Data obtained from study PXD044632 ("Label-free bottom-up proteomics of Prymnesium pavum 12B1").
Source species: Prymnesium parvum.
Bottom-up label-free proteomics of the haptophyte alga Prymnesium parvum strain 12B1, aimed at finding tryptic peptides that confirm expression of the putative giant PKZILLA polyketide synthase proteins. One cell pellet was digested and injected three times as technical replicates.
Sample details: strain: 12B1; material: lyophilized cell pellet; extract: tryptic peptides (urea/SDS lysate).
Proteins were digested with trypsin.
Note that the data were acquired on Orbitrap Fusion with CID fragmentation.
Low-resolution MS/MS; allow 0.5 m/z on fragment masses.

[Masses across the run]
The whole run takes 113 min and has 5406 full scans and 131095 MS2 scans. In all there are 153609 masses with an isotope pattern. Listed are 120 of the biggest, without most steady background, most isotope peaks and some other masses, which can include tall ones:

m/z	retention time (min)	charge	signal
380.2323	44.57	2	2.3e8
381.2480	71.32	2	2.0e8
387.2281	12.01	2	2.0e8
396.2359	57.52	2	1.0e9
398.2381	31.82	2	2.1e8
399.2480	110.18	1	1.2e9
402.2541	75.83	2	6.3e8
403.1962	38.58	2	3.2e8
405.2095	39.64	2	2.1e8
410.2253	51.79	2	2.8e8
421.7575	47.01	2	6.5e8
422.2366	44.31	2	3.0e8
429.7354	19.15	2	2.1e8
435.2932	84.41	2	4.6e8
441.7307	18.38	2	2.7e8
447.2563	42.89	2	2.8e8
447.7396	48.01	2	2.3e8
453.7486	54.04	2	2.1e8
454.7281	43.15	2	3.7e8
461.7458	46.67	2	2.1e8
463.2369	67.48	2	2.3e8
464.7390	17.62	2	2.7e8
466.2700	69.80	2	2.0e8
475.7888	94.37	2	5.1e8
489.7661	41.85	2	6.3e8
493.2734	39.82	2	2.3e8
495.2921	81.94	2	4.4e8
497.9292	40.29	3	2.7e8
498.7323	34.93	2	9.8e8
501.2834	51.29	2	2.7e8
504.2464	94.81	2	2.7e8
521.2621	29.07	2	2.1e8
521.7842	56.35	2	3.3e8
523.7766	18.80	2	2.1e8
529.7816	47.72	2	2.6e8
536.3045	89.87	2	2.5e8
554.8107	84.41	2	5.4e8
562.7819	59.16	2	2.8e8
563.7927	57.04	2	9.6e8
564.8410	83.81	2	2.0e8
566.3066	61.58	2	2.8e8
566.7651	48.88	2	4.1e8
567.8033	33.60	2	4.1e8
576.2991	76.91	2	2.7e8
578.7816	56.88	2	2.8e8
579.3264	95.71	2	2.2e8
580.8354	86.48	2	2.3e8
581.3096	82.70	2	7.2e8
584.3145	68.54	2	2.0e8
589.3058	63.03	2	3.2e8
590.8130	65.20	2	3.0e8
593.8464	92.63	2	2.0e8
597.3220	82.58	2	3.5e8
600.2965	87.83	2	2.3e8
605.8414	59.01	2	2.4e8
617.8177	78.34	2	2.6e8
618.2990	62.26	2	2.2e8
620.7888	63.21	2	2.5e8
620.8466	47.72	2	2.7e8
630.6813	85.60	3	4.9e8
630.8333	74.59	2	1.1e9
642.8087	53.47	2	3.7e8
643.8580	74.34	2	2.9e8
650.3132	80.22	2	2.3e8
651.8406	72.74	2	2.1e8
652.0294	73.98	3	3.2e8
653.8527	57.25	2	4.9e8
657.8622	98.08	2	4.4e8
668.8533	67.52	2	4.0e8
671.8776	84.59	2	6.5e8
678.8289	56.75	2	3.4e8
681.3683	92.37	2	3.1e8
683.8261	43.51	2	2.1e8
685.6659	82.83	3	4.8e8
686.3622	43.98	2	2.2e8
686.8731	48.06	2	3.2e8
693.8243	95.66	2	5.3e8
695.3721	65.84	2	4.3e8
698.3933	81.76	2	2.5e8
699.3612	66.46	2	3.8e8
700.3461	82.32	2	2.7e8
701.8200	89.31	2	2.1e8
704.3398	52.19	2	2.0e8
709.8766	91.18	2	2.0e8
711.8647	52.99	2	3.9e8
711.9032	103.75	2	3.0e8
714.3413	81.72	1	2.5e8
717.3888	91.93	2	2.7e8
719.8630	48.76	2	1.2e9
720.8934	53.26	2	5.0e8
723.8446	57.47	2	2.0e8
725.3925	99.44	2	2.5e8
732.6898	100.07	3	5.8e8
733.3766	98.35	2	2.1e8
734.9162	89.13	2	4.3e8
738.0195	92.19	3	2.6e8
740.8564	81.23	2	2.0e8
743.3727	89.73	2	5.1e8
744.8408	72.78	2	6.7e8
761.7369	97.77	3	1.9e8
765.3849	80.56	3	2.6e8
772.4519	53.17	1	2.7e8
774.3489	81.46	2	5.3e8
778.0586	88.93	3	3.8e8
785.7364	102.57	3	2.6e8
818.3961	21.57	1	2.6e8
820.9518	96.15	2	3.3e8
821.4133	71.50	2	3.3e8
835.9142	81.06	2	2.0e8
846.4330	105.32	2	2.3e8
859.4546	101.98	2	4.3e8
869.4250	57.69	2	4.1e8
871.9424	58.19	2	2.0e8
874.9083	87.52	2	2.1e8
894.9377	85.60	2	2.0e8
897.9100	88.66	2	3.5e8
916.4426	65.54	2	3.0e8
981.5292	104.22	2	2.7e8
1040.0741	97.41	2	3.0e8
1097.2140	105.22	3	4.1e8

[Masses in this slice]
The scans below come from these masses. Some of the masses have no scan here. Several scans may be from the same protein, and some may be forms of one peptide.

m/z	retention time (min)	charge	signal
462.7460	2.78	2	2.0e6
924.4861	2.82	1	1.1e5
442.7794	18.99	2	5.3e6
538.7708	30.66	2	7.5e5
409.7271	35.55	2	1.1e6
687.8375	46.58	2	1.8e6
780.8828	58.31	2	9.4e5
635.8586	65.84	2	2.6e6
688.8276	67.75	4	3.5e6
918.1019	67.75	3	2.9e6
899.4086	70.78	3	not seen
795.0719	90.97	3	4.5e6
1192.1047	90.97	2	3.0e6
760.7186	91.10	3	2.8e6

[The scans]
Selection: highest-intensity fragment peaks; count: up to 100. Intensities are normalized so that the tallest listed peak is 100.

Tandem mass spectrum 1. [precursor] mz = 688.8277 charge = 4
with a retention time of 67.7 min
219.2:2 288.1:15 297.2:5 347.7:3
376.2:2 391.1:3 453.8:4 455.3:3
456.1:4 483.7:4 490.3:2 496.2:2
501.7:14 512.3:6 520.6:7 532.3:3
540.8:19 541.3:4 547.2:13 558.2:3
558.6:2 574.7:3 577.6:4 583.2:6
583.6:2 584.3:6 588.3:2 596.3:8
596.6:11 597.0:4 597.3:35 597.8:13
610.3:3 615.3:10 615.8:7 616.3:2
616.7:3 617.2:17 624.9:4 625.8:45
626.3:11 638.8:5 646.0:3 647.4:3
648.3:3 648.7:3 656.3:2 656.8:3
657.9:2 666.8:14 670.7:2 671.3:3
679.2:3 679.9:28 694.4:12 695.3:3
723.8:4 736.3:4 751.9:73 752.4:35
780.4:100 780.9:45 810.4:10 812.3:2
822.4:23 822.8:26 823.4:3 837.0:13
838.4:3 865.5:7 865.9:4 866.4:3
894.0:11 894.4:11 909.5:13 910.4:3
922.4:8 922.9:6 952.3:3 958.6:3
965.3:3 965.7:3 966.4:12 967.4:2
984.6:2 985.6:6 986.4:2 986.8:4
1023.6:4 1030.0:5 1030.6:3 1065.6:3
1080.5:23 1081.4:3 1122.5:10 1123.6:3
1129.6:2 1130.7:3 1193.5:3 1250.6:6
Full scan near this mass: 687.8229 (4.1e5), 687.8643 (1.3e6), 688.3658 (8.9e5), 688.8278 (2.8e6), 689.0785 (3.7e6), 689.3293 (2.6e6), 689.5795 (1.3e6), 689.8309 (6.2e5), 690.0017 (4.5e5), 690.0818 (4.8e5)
Best candidate: DGDPAKPEVGGGLGPEPVKEEFGNGDGK, very high, 99%
Protein: EF-hand domain-containing protein (AB1Y20_005069, A0AB34J298)
What each peak is:
mz,ion
288.1,b3
376.2,y4
456.1,b5
490.3,y5
501.7,y14^3
540.8,b12^2 or y10^2
547.2,y6
596.6,y18^3
597.3,b13^2
625.8,b14^2
694.4,y7
695.3,y7 iso1
751.9,y14^2
780.4,y15^2
810.4,b8
822.8,y25^3
837.0,y16^2 or b18^2
865.5,y17^2
894.0,y18^2
909.5,b9
910.4,b9 iso1
922.4,y19^2
952.3,y9
966.4,b10
967.4,b10 iso1
1023.6,b11
1030.0,b21^2
1080.5,y10 or b12
1193.5,b13
1250.6,b14

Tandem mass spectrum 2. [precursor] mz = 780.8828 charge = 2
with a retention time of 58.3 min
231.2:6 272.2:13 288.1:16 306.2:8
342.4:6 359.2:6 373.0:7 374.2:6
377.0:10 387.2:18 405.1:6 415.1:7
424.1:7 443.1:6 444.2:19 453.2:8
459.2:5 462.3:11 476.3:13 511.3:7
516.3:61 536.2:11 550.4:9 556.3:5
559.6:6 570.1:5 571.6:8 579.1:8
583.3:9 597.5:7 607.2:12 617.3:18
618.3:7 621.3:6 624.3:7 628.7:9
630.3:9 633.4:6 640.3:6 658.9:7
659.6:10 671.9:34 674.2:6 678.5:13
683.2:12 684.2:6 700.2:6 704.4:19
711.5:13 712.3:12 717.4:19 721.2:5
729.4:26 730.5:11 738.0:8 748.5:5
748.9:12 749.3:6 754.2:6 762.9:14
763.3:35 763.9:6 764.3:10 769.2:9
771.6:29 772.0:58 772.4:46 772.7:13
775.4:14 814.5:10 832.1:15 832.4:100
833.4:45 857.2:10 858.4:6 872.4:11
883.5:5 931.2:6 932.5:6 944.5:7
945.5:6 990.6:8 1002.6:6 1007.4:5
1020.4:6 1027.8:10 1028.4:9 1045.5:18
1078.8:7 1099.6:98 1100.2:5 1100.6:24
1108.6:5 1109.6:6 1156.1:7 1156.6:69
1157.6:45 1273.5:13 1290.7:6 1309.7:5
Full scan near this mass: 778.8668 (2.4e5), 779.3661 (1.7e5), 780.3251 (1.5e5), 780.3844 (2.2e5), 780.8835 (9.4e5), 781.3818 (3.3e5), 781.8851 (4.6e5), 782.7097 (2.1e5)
Best candidate: FASVGPAVGASTPEDR, very high, 99%
Protein: Glutathione transferase (AB1Y20_023619, A0AB34JGS6)
What each peak is:
mz,ion
272.2,y2-H2O
288.1,b3-H2O
306.2,b3
387.2,b4-H2O
405.1,b4
444.2,b5-H2O
462.3,b5
516.3,y4
550.4,y11^2
617.3,y5
618.3,y5 iso1
630.3,b7
671.9,y14^2
704.4,y6
711.5,b8-H2O
729.4,b8
730.5,b8 iso1
772.0,prec-H2O^2
775.4,y7
832.4,y8
833.4,y8 iso1
944.5,b11
1002.6,y10
1045.5,b12
1099.6,y11
1156.6,y12
1157.6,y12 iso1

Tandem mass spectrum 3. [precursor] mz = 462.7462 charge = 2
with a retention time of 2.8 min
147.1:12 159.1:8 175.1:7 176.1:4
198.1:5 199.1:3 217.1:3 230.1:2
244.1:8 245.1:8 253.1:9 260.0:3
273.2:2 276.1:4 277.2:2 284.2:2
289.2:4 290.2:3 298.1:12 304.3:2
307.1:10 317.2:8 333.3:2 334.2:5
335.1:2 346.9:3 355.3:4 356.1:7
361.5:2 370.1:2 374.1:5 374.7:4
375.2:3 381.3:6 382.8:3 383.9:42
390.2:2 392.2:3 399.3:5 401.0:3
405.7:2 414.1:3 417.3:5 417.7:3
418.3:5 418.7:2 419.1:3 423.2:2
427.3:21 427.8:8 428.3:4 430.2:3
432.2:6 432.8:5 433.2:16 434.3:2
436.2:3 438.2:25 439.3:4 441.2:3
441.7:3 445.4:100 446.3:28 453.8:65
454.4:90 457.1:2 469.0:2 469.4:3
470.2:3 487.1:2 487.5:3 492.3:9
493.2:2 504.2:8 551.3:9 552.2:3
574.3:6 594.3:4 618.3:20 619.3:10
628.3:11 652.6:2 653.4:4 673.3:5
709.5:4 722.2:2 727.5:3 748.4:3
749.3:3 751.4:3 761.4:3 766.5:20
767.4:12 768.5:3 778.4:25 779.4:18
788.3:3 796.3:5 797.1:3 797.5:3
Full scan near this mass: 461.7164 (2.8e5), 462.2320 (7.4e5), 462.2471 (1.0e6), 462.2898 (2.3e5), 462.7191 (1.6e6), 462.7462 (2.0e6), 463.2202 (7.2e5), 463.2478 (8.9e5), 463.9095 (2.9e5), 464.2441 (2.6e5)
Best candidate: ASGGTLGPHK, very high, 99%
Protein: EF-hand domain-containing protein (AB1Y20_005069, A0AB34J298)
What each peak is:
mz,ion
147.1,y1
159.1,b2
198.1,b3-H2O
245.1,a4
273.2,b4
284.2,y2
356.1,b5-H2O
374.1,b5
381.3,y3
383.9,y8^2
427.3,y9^2
438.2,y4
439.3,y4 iso1
453.8,prec-H2O^2
551.3,y5
552.2,y5 iso1
709.5,y7
748.4,y8-H2O
766.5,y8
767.4,y8 iso1
778.4,b9

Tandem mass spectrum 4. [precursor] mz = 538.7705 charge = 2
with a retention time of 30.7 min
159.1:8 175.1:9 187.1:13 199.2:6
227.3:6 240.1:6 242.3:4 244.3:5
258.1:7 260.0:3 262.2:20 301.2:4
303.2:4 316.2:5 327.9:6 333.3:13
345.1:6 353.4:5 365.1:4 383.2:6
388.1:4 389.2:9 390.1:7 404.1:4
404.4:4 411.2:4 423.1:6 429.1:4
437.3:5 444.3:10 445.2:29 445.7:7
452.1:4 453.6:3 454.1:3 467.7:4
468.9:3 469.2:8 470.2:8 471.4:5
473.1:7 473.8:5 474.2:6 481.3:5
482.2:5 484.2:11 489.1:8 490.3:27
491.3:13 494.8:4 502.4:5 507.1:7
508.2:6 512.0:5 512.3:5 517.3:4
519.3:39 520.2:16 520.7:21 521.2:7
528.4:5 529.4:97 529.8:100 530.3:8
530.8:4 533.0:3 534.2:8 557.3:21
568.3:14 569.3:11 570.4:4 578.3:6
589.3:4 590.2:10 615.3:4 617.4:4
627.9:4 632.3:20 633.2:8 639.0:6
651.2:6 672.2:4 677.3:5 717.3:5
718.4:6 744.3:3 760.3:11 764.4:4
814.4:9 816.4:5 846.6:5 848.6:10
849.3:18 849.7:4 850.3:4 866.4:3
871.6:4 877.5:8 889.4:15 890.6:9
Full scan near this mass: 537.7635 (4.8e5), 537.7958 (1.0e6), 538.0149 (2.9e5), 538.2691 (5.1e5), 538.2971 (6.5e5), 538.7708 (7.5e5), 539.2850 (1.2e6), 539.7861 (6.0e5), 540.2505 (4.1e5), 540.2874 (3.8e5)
Best candidate: SVEQIDAASR via the M+1 peak, very high, 99%
Protein: Glutathione transferase (AB1Y20_023619, A0AB34JGS6)
What each peak is:
mz,ion
159.1,a2
175.1,y1
187.1,b2
262.2,y2
333.3,y3
404.1,y4
444.3,b4
445.2,y8^2
519.3,y5
520.2,y5 iso1
529.8,prec-H2O^2
557.3,b5
615.3,y6-NH3
632.3,y6
633.2,y6 iso1
760.3,y7
814.4,b8
889.4,y8
890.6,y8 iso1

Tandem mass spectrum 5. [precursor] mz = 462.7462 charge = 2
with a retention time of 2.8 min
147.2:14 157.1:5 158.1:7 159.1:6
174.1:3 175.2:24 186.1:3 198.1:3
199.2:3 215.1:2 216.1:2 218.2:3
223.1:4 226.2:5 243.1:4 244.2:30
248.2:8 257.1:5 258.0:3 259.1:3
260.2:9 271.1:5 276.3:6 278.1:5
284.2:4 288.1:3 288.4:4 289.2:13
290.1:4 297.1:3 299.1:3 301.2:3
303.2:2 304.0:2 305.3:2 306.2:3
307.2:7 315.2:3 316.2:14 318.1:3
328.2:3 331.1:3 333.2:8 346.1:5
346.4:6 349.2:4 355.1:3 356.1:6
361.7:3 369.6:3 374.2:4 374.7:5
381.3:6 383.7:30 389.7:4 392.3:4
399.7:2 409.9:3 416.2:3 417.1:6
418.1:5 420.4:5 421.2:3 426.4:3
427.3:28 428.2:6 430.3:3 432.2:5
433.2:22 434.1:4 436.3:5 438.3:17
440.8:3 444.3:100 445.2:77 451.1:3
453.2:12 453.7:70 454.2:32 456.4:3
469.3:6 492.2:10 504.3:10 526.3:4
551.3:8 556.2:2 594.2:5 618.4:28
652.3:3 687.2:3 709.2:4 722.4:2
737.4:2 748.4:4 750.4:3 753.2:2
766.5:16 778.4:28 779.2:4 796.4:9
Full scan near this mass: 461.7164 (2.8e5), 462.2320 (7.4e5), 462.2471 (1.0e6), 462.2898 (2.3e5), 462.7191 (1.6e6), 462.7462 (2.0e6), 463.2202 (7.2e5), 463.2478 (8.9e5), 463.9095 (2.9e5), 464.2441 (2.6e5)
Same precursor as scan 3 and at about the same time. Recurring here: scan 3's y1, y2, y3, y4, y5, y8, y8^2 and y9^2.
Best candidate: ASGGTLGPHK, very high, 99%
Protein: EF-hand domain-containing protein (AB1Y20_005069, A0AB34J298)
What each peak is:
mz,ion
147.2,y1
198.1,b3-H2O
216.1,b3
284.2,y2
374.2,b5
381.3,y3
383.7,y8^2
427.3,y9^2
438.3,y4
453.7,prec-H2O^2
469.3,b6-H2O
526.3,b7-H2O
551.3,y5
748.4,y8-H2O
766.5,y8
778.4,b9

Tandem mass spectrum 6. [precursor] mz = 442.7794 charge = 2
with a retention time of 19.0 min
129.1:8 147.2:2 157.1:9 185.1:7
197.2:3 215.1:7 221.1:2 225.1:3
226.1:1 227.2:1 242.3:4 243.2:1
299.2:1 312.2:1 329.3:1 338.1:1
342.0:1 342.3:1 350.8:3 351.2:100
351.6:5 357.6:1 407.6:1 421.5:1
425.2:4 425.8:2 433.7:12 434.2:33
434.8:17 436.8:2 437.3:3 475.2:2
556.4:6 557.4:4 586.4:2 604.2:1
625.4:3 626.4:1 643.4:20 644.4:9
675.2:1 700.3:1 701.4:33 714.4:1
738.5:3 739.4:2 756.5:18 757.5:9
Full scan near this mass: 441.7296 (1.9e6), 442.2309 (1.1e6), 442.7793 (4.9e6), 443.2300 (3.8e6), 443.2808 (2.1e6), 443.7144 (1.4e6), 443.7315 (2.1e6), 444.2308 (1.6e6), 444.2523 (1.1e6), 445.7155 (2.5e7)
Best candidate: KLSPAQLK, very high, 99%
Protein: EF-hand domain-containing protein (AB1Y20_005069, A0AB34J298)
What each peak is:
mz,ion
129.1,y1-H2O
225.1,b2-NH3
434.2,prec-H2O^2
556.4,y5
643.4,y6
644.4,y6 iso1
756.5,y7
757.5,y7 iso1

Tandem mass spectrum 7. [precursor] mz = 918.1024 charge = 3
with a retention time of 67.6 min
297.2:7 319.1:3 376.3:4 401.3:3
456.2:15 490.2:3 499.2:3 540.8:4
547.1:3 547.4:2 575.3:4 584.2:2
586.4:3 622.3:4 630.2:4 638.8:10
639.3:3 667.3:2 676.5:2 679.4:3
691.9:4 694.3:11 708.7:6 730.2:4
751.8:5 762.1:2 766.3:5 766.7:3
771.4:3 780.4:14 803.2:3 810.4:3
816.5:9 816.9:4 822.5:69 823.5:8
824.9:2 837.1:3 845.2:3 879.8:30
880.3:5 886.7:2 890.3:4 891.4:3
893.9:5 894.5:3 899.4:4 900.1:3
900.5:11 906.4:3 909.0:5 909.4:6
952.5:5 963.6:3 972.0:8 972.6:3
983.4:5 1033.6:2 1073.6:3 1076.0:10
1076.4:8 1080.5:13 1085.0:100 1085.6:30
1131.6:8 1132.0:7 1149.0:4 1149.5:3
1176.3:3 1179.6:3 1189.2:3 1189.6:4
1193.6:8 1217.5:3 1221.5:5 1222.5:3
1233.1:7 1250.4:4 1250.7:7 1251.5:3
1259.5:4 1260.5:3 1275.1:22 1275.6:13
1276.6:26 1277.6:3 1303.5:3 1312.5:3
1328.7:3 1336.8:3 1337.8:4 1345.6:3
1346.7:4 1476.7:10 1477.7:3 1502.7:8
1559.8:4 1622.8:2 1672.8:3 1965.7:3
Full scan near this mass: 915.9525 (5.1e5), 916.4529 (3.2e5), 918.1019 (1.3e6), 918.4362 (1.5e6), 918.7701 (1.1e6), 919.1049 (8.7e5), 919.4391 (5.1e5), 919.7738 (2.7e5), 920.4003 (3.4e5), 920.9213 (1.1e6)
The same neutral mass as scan 1, at another charge and at about the same time. Shared peaks include that scan's y5, y6, y7, y9, y14^2, y15^2, y18^2 and y25^3.
Best candidate: DGDPAKPEVGGGLGPEPVKEEFGNGDGK, very high, 99%
Protein: EF-hand domain-containing protein (AB1Y20_005069, A0AB34J298)
What each peak is:
mz,ion
376.3,y4
456.2,b5
490.2,y5
547.4,y6
584.2,b6
638.8,y12^2
694.3,y7
751.8,y14^2
780.4,y15^2
810.4,b8
816.5,y25-H2O^3
822.5,y25^3
879.8,y27^3
893.9,y18^2
909.4,b9
952.5,y9
972.0,y20^2
1076.0,y22-H2O^2
1080.5,y10 or b12
1085.0,y22^2
1132.0,b23^2
1149.0,y23^2
1179.6,y11
1189.2,b24^2
1193.6,b13
1233.1,y25^2
1250.7,b14
1275.1,b26^2
1276.6,y12
1277.6,y12 iso1
1476.7,b16
1477.7,b16 iso1
1502.7,y14
1559.8,y15

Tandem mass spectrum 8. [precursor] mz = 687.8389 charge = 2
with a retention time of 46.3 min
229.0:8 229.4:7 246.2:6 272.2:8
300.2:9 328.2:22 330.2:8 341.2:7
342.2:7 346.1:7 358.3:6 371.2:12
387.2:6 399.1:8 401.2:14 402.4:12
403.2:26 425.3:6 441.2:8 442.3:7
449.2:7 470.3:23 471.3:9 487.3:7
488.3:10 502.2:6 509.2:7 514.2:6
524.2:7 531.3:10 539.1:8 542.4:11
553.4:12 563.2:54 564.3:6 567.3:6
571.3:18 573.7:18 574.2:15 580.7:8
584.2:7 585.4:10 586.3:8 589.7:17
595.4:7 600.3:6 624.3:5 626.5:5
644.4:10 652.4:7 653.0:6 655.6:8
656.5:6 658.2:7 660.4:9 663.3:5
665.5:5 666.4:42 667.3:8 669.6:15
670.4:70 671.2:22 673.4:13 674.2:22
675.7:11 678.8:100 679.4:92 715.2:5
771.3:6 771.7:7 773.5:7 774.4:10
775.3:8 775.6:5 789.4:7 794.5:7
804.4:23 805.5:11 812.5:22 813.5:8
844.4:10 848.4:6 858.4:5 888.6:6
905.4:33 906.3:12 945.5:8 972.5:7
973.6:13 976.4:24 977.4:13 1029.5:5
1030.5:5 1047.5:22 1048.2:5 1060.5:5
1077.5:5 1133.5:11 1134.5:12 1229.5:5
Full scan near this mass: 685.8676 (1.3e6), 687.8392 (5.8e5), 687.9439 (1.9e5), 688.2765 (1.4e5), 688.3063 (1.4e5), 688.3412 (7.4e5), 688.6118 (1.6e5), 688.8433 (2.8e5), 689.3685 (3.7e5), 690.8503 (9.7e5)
Best candidate: VEVAATLQC[Carbamidomethyl]GGNR, very high, 99%
Protein: Sulfite oxidase (AB1Y20_000281, A0AB34K7F5)
What each peak is:
mz,ion
229.0,b2
272.2,y2-NH3
300.2,a3
328.2,b3
346.1,y3
371.2,a4
399.1,b4
403.2,y4
470.3,b5
471.3,b5 iso1
524.2,y10^2
563.2,y5
564.3,y5 iso1
571.3,b6
666.4,b7-H2O
667.3,b7-H2O iso1
678.8,prec-H2O^2
794.5,b8-H2O
804.4,y7
805.5,y7 iso1
812.5,b8
813.5,b8 iso1
905.4,y8
906.3,y8 iso1
972.5,b9
976.4,y9
977.4,y9 iso1
1047.5,y10

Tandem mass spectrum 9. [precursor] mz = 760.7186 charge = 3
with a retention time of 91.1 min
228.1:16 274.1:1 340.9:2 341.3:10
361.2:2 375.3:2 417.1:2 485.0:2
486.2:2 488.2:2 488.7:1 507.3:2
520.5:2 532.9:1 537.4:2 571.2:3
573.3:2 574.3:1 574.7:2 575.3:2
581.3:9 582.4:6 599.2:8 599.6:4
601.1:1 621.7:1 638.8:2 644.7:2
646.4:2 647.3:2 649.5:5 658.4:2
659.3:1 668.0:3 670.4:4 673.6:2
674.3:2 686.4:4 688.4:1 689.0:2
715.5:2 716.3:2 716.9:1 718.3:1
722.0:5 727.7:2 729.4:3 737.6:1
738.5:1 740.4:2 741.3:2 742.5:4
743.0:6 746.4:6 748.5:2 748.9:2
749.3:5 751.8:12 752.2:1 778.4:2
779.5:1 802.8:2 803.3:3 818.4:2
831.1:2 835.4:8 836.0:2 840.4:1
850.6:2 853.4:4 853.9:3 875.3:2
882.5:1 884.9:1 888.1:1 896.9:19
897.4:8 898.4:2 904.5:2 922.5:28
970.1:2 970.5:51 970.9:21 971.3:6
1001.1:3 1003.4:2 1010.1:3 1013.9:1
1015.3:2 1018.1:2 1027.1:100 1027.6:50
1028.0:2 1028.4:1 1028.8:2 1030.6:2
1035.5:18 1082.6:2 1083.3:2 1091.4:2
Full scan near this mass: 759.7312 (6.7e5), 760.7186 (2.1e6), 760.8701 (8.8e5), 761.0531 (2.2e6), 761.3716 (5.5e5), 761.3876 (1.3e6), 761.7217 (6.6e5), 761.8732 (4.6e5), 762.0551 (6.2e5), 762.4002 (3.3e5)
Best candidate: VQIFSTLDQMDANKDNLVTK, very high, 99%
Protein: EF-hand domain-containing protein (AB1Y20_005069, A0AB34J298)
What each peak is:
mz,ion
228.1,b2
341.3,b3
488.2,b4
658.4,b6-H2O
689.0,y12^2
746.4,y13^2
853.4,y15^2
896.9,y16^2
904.5,b8
970.5,y17^2
1027.1,y18^2

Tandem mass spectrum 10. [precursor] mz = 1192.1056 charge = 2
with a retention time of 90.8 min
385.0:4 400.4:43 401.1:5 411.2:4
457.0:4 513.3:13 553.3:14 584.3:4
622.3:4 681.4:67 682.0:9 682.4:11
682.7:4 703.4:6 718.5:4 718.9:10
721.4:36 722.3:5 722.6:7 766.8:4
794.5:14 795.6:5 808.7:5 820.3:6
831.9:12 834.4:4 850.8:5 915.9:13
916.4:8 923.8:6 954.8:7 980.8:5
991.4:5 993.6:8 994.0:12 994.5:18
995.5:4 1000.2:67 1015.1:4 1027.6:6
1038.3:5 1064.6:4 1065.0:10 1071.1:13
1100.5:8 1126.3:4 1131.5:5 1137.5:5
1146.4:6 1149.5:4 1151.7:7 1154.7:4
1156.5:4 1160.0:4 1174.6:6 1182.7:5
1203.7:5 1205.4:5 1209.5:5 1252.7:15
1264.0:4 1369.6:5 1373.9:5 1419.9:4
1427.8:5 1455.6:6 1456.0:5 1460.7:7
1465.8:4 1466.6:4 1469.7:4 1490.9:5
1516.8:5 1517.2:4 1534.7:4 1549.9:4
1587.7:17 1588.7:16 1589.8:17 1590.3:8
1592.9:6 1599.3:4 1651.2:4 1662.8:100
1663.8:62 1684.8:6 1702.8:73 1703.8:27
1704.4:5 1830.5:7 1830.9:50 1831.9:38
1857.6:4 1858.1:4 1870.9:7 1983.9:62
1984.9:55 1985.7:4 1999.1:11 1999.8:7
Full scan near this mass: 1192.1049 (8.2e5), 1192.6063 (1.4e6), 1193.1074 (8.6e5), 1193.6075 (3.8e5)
Best candidate: LAAEPAPAPPTDDVDELPALPAGR, very high, 99%
Protein: EF-hand domain-containing protein (AB1Y20_005069, A0AB34J298)
What each peak is:
mz,ion
400.4,y4
513.3,y5
553.3,b6
584.3,y6
622.3,a7
681.4,y7
703.4,b8-H2O
721.4,b8
722.3,b8 iso1
794.5,y8
795.6,y8 iso1
831.9,y16^2
915.9,y18^2
1000.2,y20^2
1065.0,y21^2
1100.5,y22^2
1131.5,b12
1137.5,y11
1252.7,y12
1460.7,b15
1589.8,b16
1662.8,y16
1663.8,y16 iso1
1684.8,b17-H2O
1702.8,b17
1703.8,b17 iso1
1830.9,y18
1831.9,y18 iso1
1870.9,b19
1983.9,b20
1984.9,b20 iso1
1999.1,y20

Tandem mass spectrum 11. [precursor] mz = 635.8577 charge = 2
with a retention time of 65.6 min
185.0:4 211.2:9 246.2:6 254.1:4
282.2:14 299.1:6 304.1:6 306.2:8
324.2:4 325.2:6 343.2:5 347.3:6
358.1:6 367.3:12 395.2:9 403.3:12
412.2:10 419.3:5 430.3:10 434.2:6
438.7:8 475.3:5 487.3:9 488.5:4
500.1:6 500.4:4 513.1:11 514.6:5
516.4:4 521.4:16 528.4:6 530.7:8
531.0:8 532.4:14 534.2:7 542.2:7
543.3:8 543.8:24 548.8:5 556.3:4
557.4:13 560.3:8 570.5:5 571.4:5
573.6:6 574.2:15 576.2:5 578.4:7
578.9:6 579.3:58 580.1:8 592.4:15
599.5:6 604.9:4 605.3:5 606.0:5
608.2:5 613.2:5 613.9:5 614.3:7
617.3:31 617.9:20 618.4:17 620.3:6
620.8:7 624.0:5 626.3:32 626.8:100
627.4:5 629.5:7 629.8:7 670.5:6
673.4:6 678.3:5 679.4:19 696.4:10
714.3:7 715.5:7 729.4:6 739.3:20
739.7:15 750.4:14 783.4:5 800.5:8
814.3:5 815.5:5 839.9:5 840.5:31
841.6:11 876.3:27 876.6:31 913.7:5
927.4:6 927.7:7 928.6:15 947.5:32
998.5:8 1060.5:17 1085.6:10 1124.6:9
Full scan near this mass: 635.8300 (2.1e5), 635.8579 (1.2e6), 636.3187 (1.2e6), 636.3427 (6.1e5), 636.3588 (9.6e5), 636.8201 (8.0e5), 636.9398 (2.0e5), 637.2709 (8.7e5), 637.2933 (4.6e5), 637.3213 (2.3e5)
Best candidate: LPLAHFASSSLK, very high, 99%
Protein: EF-hand domain-containing protein (AB1Y20_005069, A0AB34J298)
What each peak is:
mz,ion
211.2,b2
324.2,b3
347.3,y3
367.3,a4
395.2,b4
434.2,y4
438.7,y8^2
521.4,y5
532.4,b5
579.3,y11^2
592.4,y6
626.8,prec-H2O^2
679.4,b6
739.3,y7
750.4,b7
876.6,y8
947.5,y9
1060.5,y10
1124.6,b11

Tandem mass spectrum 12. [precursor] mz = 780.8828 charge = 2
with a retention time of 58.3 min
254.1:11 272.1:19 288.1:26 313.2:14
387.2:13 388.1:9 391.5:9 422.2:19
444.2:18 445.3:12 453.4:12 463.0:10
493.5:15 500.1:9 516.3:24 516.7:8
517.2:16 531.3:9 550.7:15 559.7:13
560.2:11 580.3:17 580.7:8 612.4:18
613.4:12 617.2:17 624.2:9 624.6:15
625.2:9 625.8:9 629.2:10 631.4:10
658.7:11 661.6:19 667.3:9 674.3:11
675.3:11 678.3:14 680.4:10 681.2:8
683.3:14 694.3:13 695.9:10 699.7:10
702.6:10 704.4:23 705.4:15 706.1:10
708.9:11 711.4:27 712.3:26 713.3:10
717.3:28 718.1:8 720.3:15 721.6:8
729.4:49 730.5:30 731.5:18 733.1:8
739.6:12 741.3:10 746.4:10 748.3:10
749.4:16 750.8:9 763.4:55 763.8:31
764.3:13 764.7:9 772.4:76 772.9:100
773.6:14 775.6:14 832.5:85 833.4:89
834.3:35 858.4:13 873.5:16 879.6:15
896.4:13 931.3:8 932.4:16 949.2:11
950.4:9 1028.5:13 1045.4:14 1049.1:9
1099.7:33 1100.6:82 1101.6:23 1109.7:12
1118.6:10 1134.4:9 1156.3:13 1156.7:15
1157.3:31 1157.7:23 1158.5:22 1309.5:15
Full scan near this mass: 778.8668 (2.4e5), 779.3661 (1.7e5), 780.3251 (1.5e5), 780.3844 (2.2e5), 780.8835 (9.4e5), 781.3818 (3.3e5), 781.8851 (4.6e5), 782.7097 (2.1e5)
The same precursor as scan 2 and at about the same time. The peaks in common include that scan's b8, y4, y6, y8, y11 and y12.
Best candidate: FASVGPAVGASTPEDR, very high, 99%
Protein: Glutathione transferase (AB1Y20_023619, A0AB34JGS6)
What each peak is:
mz,ion
288.1,b3-H2O
387.2,b4-H2O
516.3,y4
531.3,a6
612.4,b7-H2O
704.4,y6
729.4,b8
730.5,b8 iso1
832.5,y8
931.3,y9
1099.7,y11
1156.7,y12

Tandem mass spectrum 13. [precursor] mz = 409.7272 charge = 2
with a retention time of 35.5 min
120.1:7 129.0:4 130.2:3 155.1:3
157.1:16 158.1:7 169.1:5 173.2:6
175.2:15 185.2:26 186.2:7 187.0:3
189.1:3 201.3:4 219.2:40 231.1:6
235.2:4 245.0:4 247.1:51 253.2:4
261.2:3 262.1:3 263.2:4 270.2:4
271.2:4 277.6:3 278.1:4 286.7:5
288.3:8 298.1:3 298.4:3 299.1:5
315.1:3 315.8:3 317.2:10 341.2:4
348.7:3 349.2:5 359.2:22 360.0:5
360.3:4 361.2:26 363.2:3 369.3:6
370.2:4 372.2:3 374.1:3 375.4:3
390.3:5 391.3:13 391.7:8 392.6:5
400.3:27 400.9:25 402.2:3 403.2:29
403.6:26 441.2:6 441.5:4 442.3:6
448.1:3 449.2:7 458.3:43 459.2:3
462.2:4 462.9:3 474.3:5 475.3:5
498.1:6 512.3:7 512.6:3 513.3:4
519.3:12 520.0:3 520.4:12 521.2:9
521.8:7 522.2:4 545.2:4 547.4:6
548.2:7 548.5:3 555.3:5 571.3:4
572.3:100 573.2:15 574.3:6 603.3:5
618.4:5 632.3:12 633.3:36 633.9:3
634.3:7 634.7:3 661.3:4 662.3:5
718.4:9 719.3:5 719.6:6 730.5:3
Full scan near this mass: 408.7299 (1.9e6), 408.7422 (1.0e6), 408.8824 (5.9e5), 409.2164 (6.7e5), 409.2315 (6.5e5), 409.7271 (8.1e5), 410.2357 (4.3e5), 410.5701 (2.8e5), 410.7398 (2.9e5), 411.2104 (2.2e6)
Best candidate: VFNPSVR, moderate, 80%
Protein: Sulfite oxidase (AB1Y20_000281, A0AB34K7F5), if the peptide is right
What each peak is:
mz,ion
120.1,imm F
157.1,y1-H2O
175.2,y1
219.2,a2
247.1,b2
361.2,y3 or b3
400.9,prec-H2O^2
458.3,y4
459.2,y4 iso1
545.2,b5
572.3,y5
573.2,y5 iso1

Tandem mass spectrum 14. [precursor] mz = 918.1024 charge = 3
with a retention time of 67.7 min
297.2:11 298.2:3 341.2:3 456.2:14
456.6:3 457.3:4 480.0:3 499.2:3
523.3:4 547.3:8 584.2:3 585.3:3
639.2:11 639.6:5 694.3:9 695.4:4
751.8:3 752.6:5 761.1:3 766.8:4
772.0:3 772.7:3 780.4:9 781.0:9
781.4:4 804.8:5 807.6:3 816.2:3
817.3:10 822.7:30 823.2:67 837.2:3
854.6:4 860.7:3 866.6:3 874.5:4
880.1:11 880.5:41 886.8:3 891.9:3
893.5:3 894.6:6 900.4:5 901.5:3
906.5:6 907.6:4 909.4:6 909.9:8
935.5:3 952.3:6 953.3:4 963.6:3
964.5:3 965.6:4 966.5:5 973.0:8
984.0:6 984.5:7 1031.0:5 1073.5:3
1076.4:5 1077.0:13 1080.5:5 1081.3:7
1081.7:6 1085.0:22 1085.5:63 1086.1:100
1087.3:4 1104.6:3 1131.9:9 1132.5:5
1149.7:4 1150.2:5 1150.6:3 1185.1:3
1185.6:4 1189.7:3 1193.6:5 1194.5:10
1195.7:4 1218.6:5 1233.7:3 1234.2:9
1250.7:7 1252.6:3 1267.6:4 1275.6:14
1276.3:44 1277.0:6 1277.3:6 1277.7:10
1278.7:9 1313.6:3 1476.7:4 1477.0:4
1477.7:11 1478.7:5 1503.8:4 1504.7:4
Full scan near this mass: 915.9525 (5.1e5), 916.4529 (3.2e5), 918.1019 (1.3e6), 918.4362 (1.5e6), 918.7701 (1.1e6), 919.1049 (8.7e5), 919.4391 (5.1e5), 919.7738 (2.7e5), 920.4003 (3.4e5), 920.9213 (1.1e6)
The same precursor as scan 7 and at about the same time. Recurring here: scan 7's y7, y9, y12, y12^2, y15^2, y22^2, y25^3 and y27^3.
Best candidate: DGDPAKPEVGGGLGPEPVKEEFGNGDGK, very high, 99%
Protein: EF-hand domain-containing protein (AB1Y20_005069, A0AB34J298)
What each peak is:
mz,ion
456.2,b5
547.3,y6
584.2,b6
639.2,y12^2
694.3,y7
695.4,y7 iso1
780.4,y15^2
822.7,y25^3
823.2,y8
880.1,y27^3
909.4,b9
952.3,y9
953.3,y9 iso1
965.6,b20^2
966.5,b10
1085.0,y22^2
1131.9,b23^2
1193.6,b13
1250.7,b14
1276.3,y12
1476.7,b16

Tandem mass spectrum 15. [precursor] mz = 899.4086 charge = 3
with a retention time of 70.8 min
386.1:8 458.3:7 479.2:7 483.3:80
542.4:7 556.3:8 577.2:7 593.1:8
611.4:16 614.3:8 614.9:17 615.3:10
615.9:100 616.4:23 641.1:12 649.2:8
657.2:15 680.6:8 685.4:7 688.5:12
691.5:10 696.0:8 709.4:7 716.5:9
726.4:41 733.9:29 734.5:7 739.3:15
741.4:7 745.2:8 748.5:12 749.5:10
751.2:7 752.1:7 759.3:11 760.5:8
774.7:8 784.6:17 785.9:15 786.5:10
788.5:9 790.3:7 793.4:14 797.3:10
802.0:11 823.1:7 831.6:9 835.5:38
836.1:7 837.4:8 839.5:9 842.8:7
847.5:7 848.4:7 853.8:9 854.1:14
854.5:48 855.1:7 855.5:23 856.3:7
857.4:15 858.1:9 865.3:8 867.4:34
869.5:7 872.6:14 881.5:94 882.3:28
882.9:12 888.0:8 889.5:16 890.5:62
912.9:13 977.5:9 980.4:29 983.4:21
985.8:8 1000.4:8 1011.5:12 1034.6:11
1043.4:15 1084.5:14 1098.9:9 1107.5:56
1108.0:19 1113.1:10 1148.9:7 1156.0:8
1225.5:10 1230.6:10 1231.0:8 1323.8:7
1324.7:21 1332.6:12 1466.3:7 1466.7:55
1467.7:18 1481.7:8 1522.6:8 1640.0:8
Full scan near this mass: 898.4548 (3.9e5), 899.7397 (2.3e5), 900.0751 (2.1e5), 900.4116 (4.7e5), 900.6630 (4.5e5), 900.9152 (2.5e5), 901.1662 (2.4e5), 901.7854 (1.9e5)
Best candidate: VDVSADGGSTWHSAELTEGADQPPNR, very high, 99%
Protein: Sulfite oxidase (AB1Y20_000281, A0AB34K7F5)
What each peak is:
mz,ion
386.1,y3
483.3,y4
611.4,y5
709.4,y6-NH3
726.4,y6
741.4,b15-H2O^2
788.5,b9
797.3,y7
854.5,y8
857.4,b17^2
889.5,b10
912.9,b18-H2O^2
983.4,y9
1034.6,b21-H2O^2
1043.4,b21^2
1084.5,y10
1107.5,b22^2
1113.1,y21^2
1156.0,b23^2
1481.7,b15-H2O

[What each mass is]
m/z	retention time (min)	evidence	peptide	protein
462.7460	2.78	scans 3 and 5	ASGGTLGPHK	EF-hand domain-containing protein (A0AB34J298)
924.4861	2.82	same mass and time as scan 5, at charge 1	ASGGTLGPHK	EF-hand domain-containing protein (A0AB34J298)
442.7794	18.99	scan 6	KLSPAQLK	EF-hand domain-containing protein (A0AB34J298)
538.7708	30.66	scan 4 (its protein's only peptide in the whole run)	SVEQIDAASR via the M+1 peak	Glutathione transferase (A0AB34JGS6) (rests on one peptide)
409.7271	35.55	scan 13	VFNPSVR (uncertain)	Sulfite oxidase (A0AB34K7F5), if the peptide is right
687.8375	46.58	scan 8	VEVAATLQC[Carbamidomethyl]GGNR	Sulfite oxidase (A0AB34K7F5)
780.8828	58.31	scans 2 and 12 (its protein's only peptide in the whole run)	FASVGPAVGASTPEDR	Glutathione transferase (A0AB34JGS6) (rests on one peptide)
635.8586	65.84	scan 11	LPLAHFASSSLK	EF-hand domain-containing protein (A0AB34J298)
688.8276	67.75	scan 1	DGDPAKPEVGGGLGPEPVKEEFGNGDGK	EF-hand domain-containing protein (A0AB34J298)
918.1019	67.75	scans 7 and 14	DGDPAKPEVGGGLGPEPVKEEFGNGDGK	EF-hand domain-containing protein (A0AB34J298)
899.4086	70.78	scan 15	VDVSADGGSTWHSAELTEGADQPPNR	Sulfite oxidase (A0AB34K7F5)
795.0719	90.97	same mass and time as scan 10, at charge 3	LAAEPAPAPPTDDVDELPALPAGR	EF-hand domain-containing protein (A0AB34J298)
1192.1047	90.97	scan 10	LAAEPAPAPPTDDVDELPALPAGR	EF-hand domain-containing protein (A0AB34J298)
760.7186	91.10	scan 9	VQIFSTLDQMDANKDNLVTK	EF-hand domain-containing protein (A0AB34J298)

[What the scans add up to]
- Scans 1, 3, 5, 6, 7, 9, 10, 11 and 14: 6 peptides of EF-hand domain-containing protein (AB1Y20_005069, A0AB34J298). These scans cover residues 8-35, 44-51, 68-79, 145-168 and 194-223 of its 386 residues.
- Scans 2, 4 and 12: 2 peptides of Glutathione transferase (AB1Y20_023619, A0AB34JGS6). These scans cover residues 86-101 and 135-144 of its 261 residues.
- Scans 8 and 15: 2 peptides of Sulfite oxidase (AB1Y20_000281, A0AB34K7F5). These scans cover residues 269-281 and 475-500 of its 562 residues. Scan 13 may belong here too.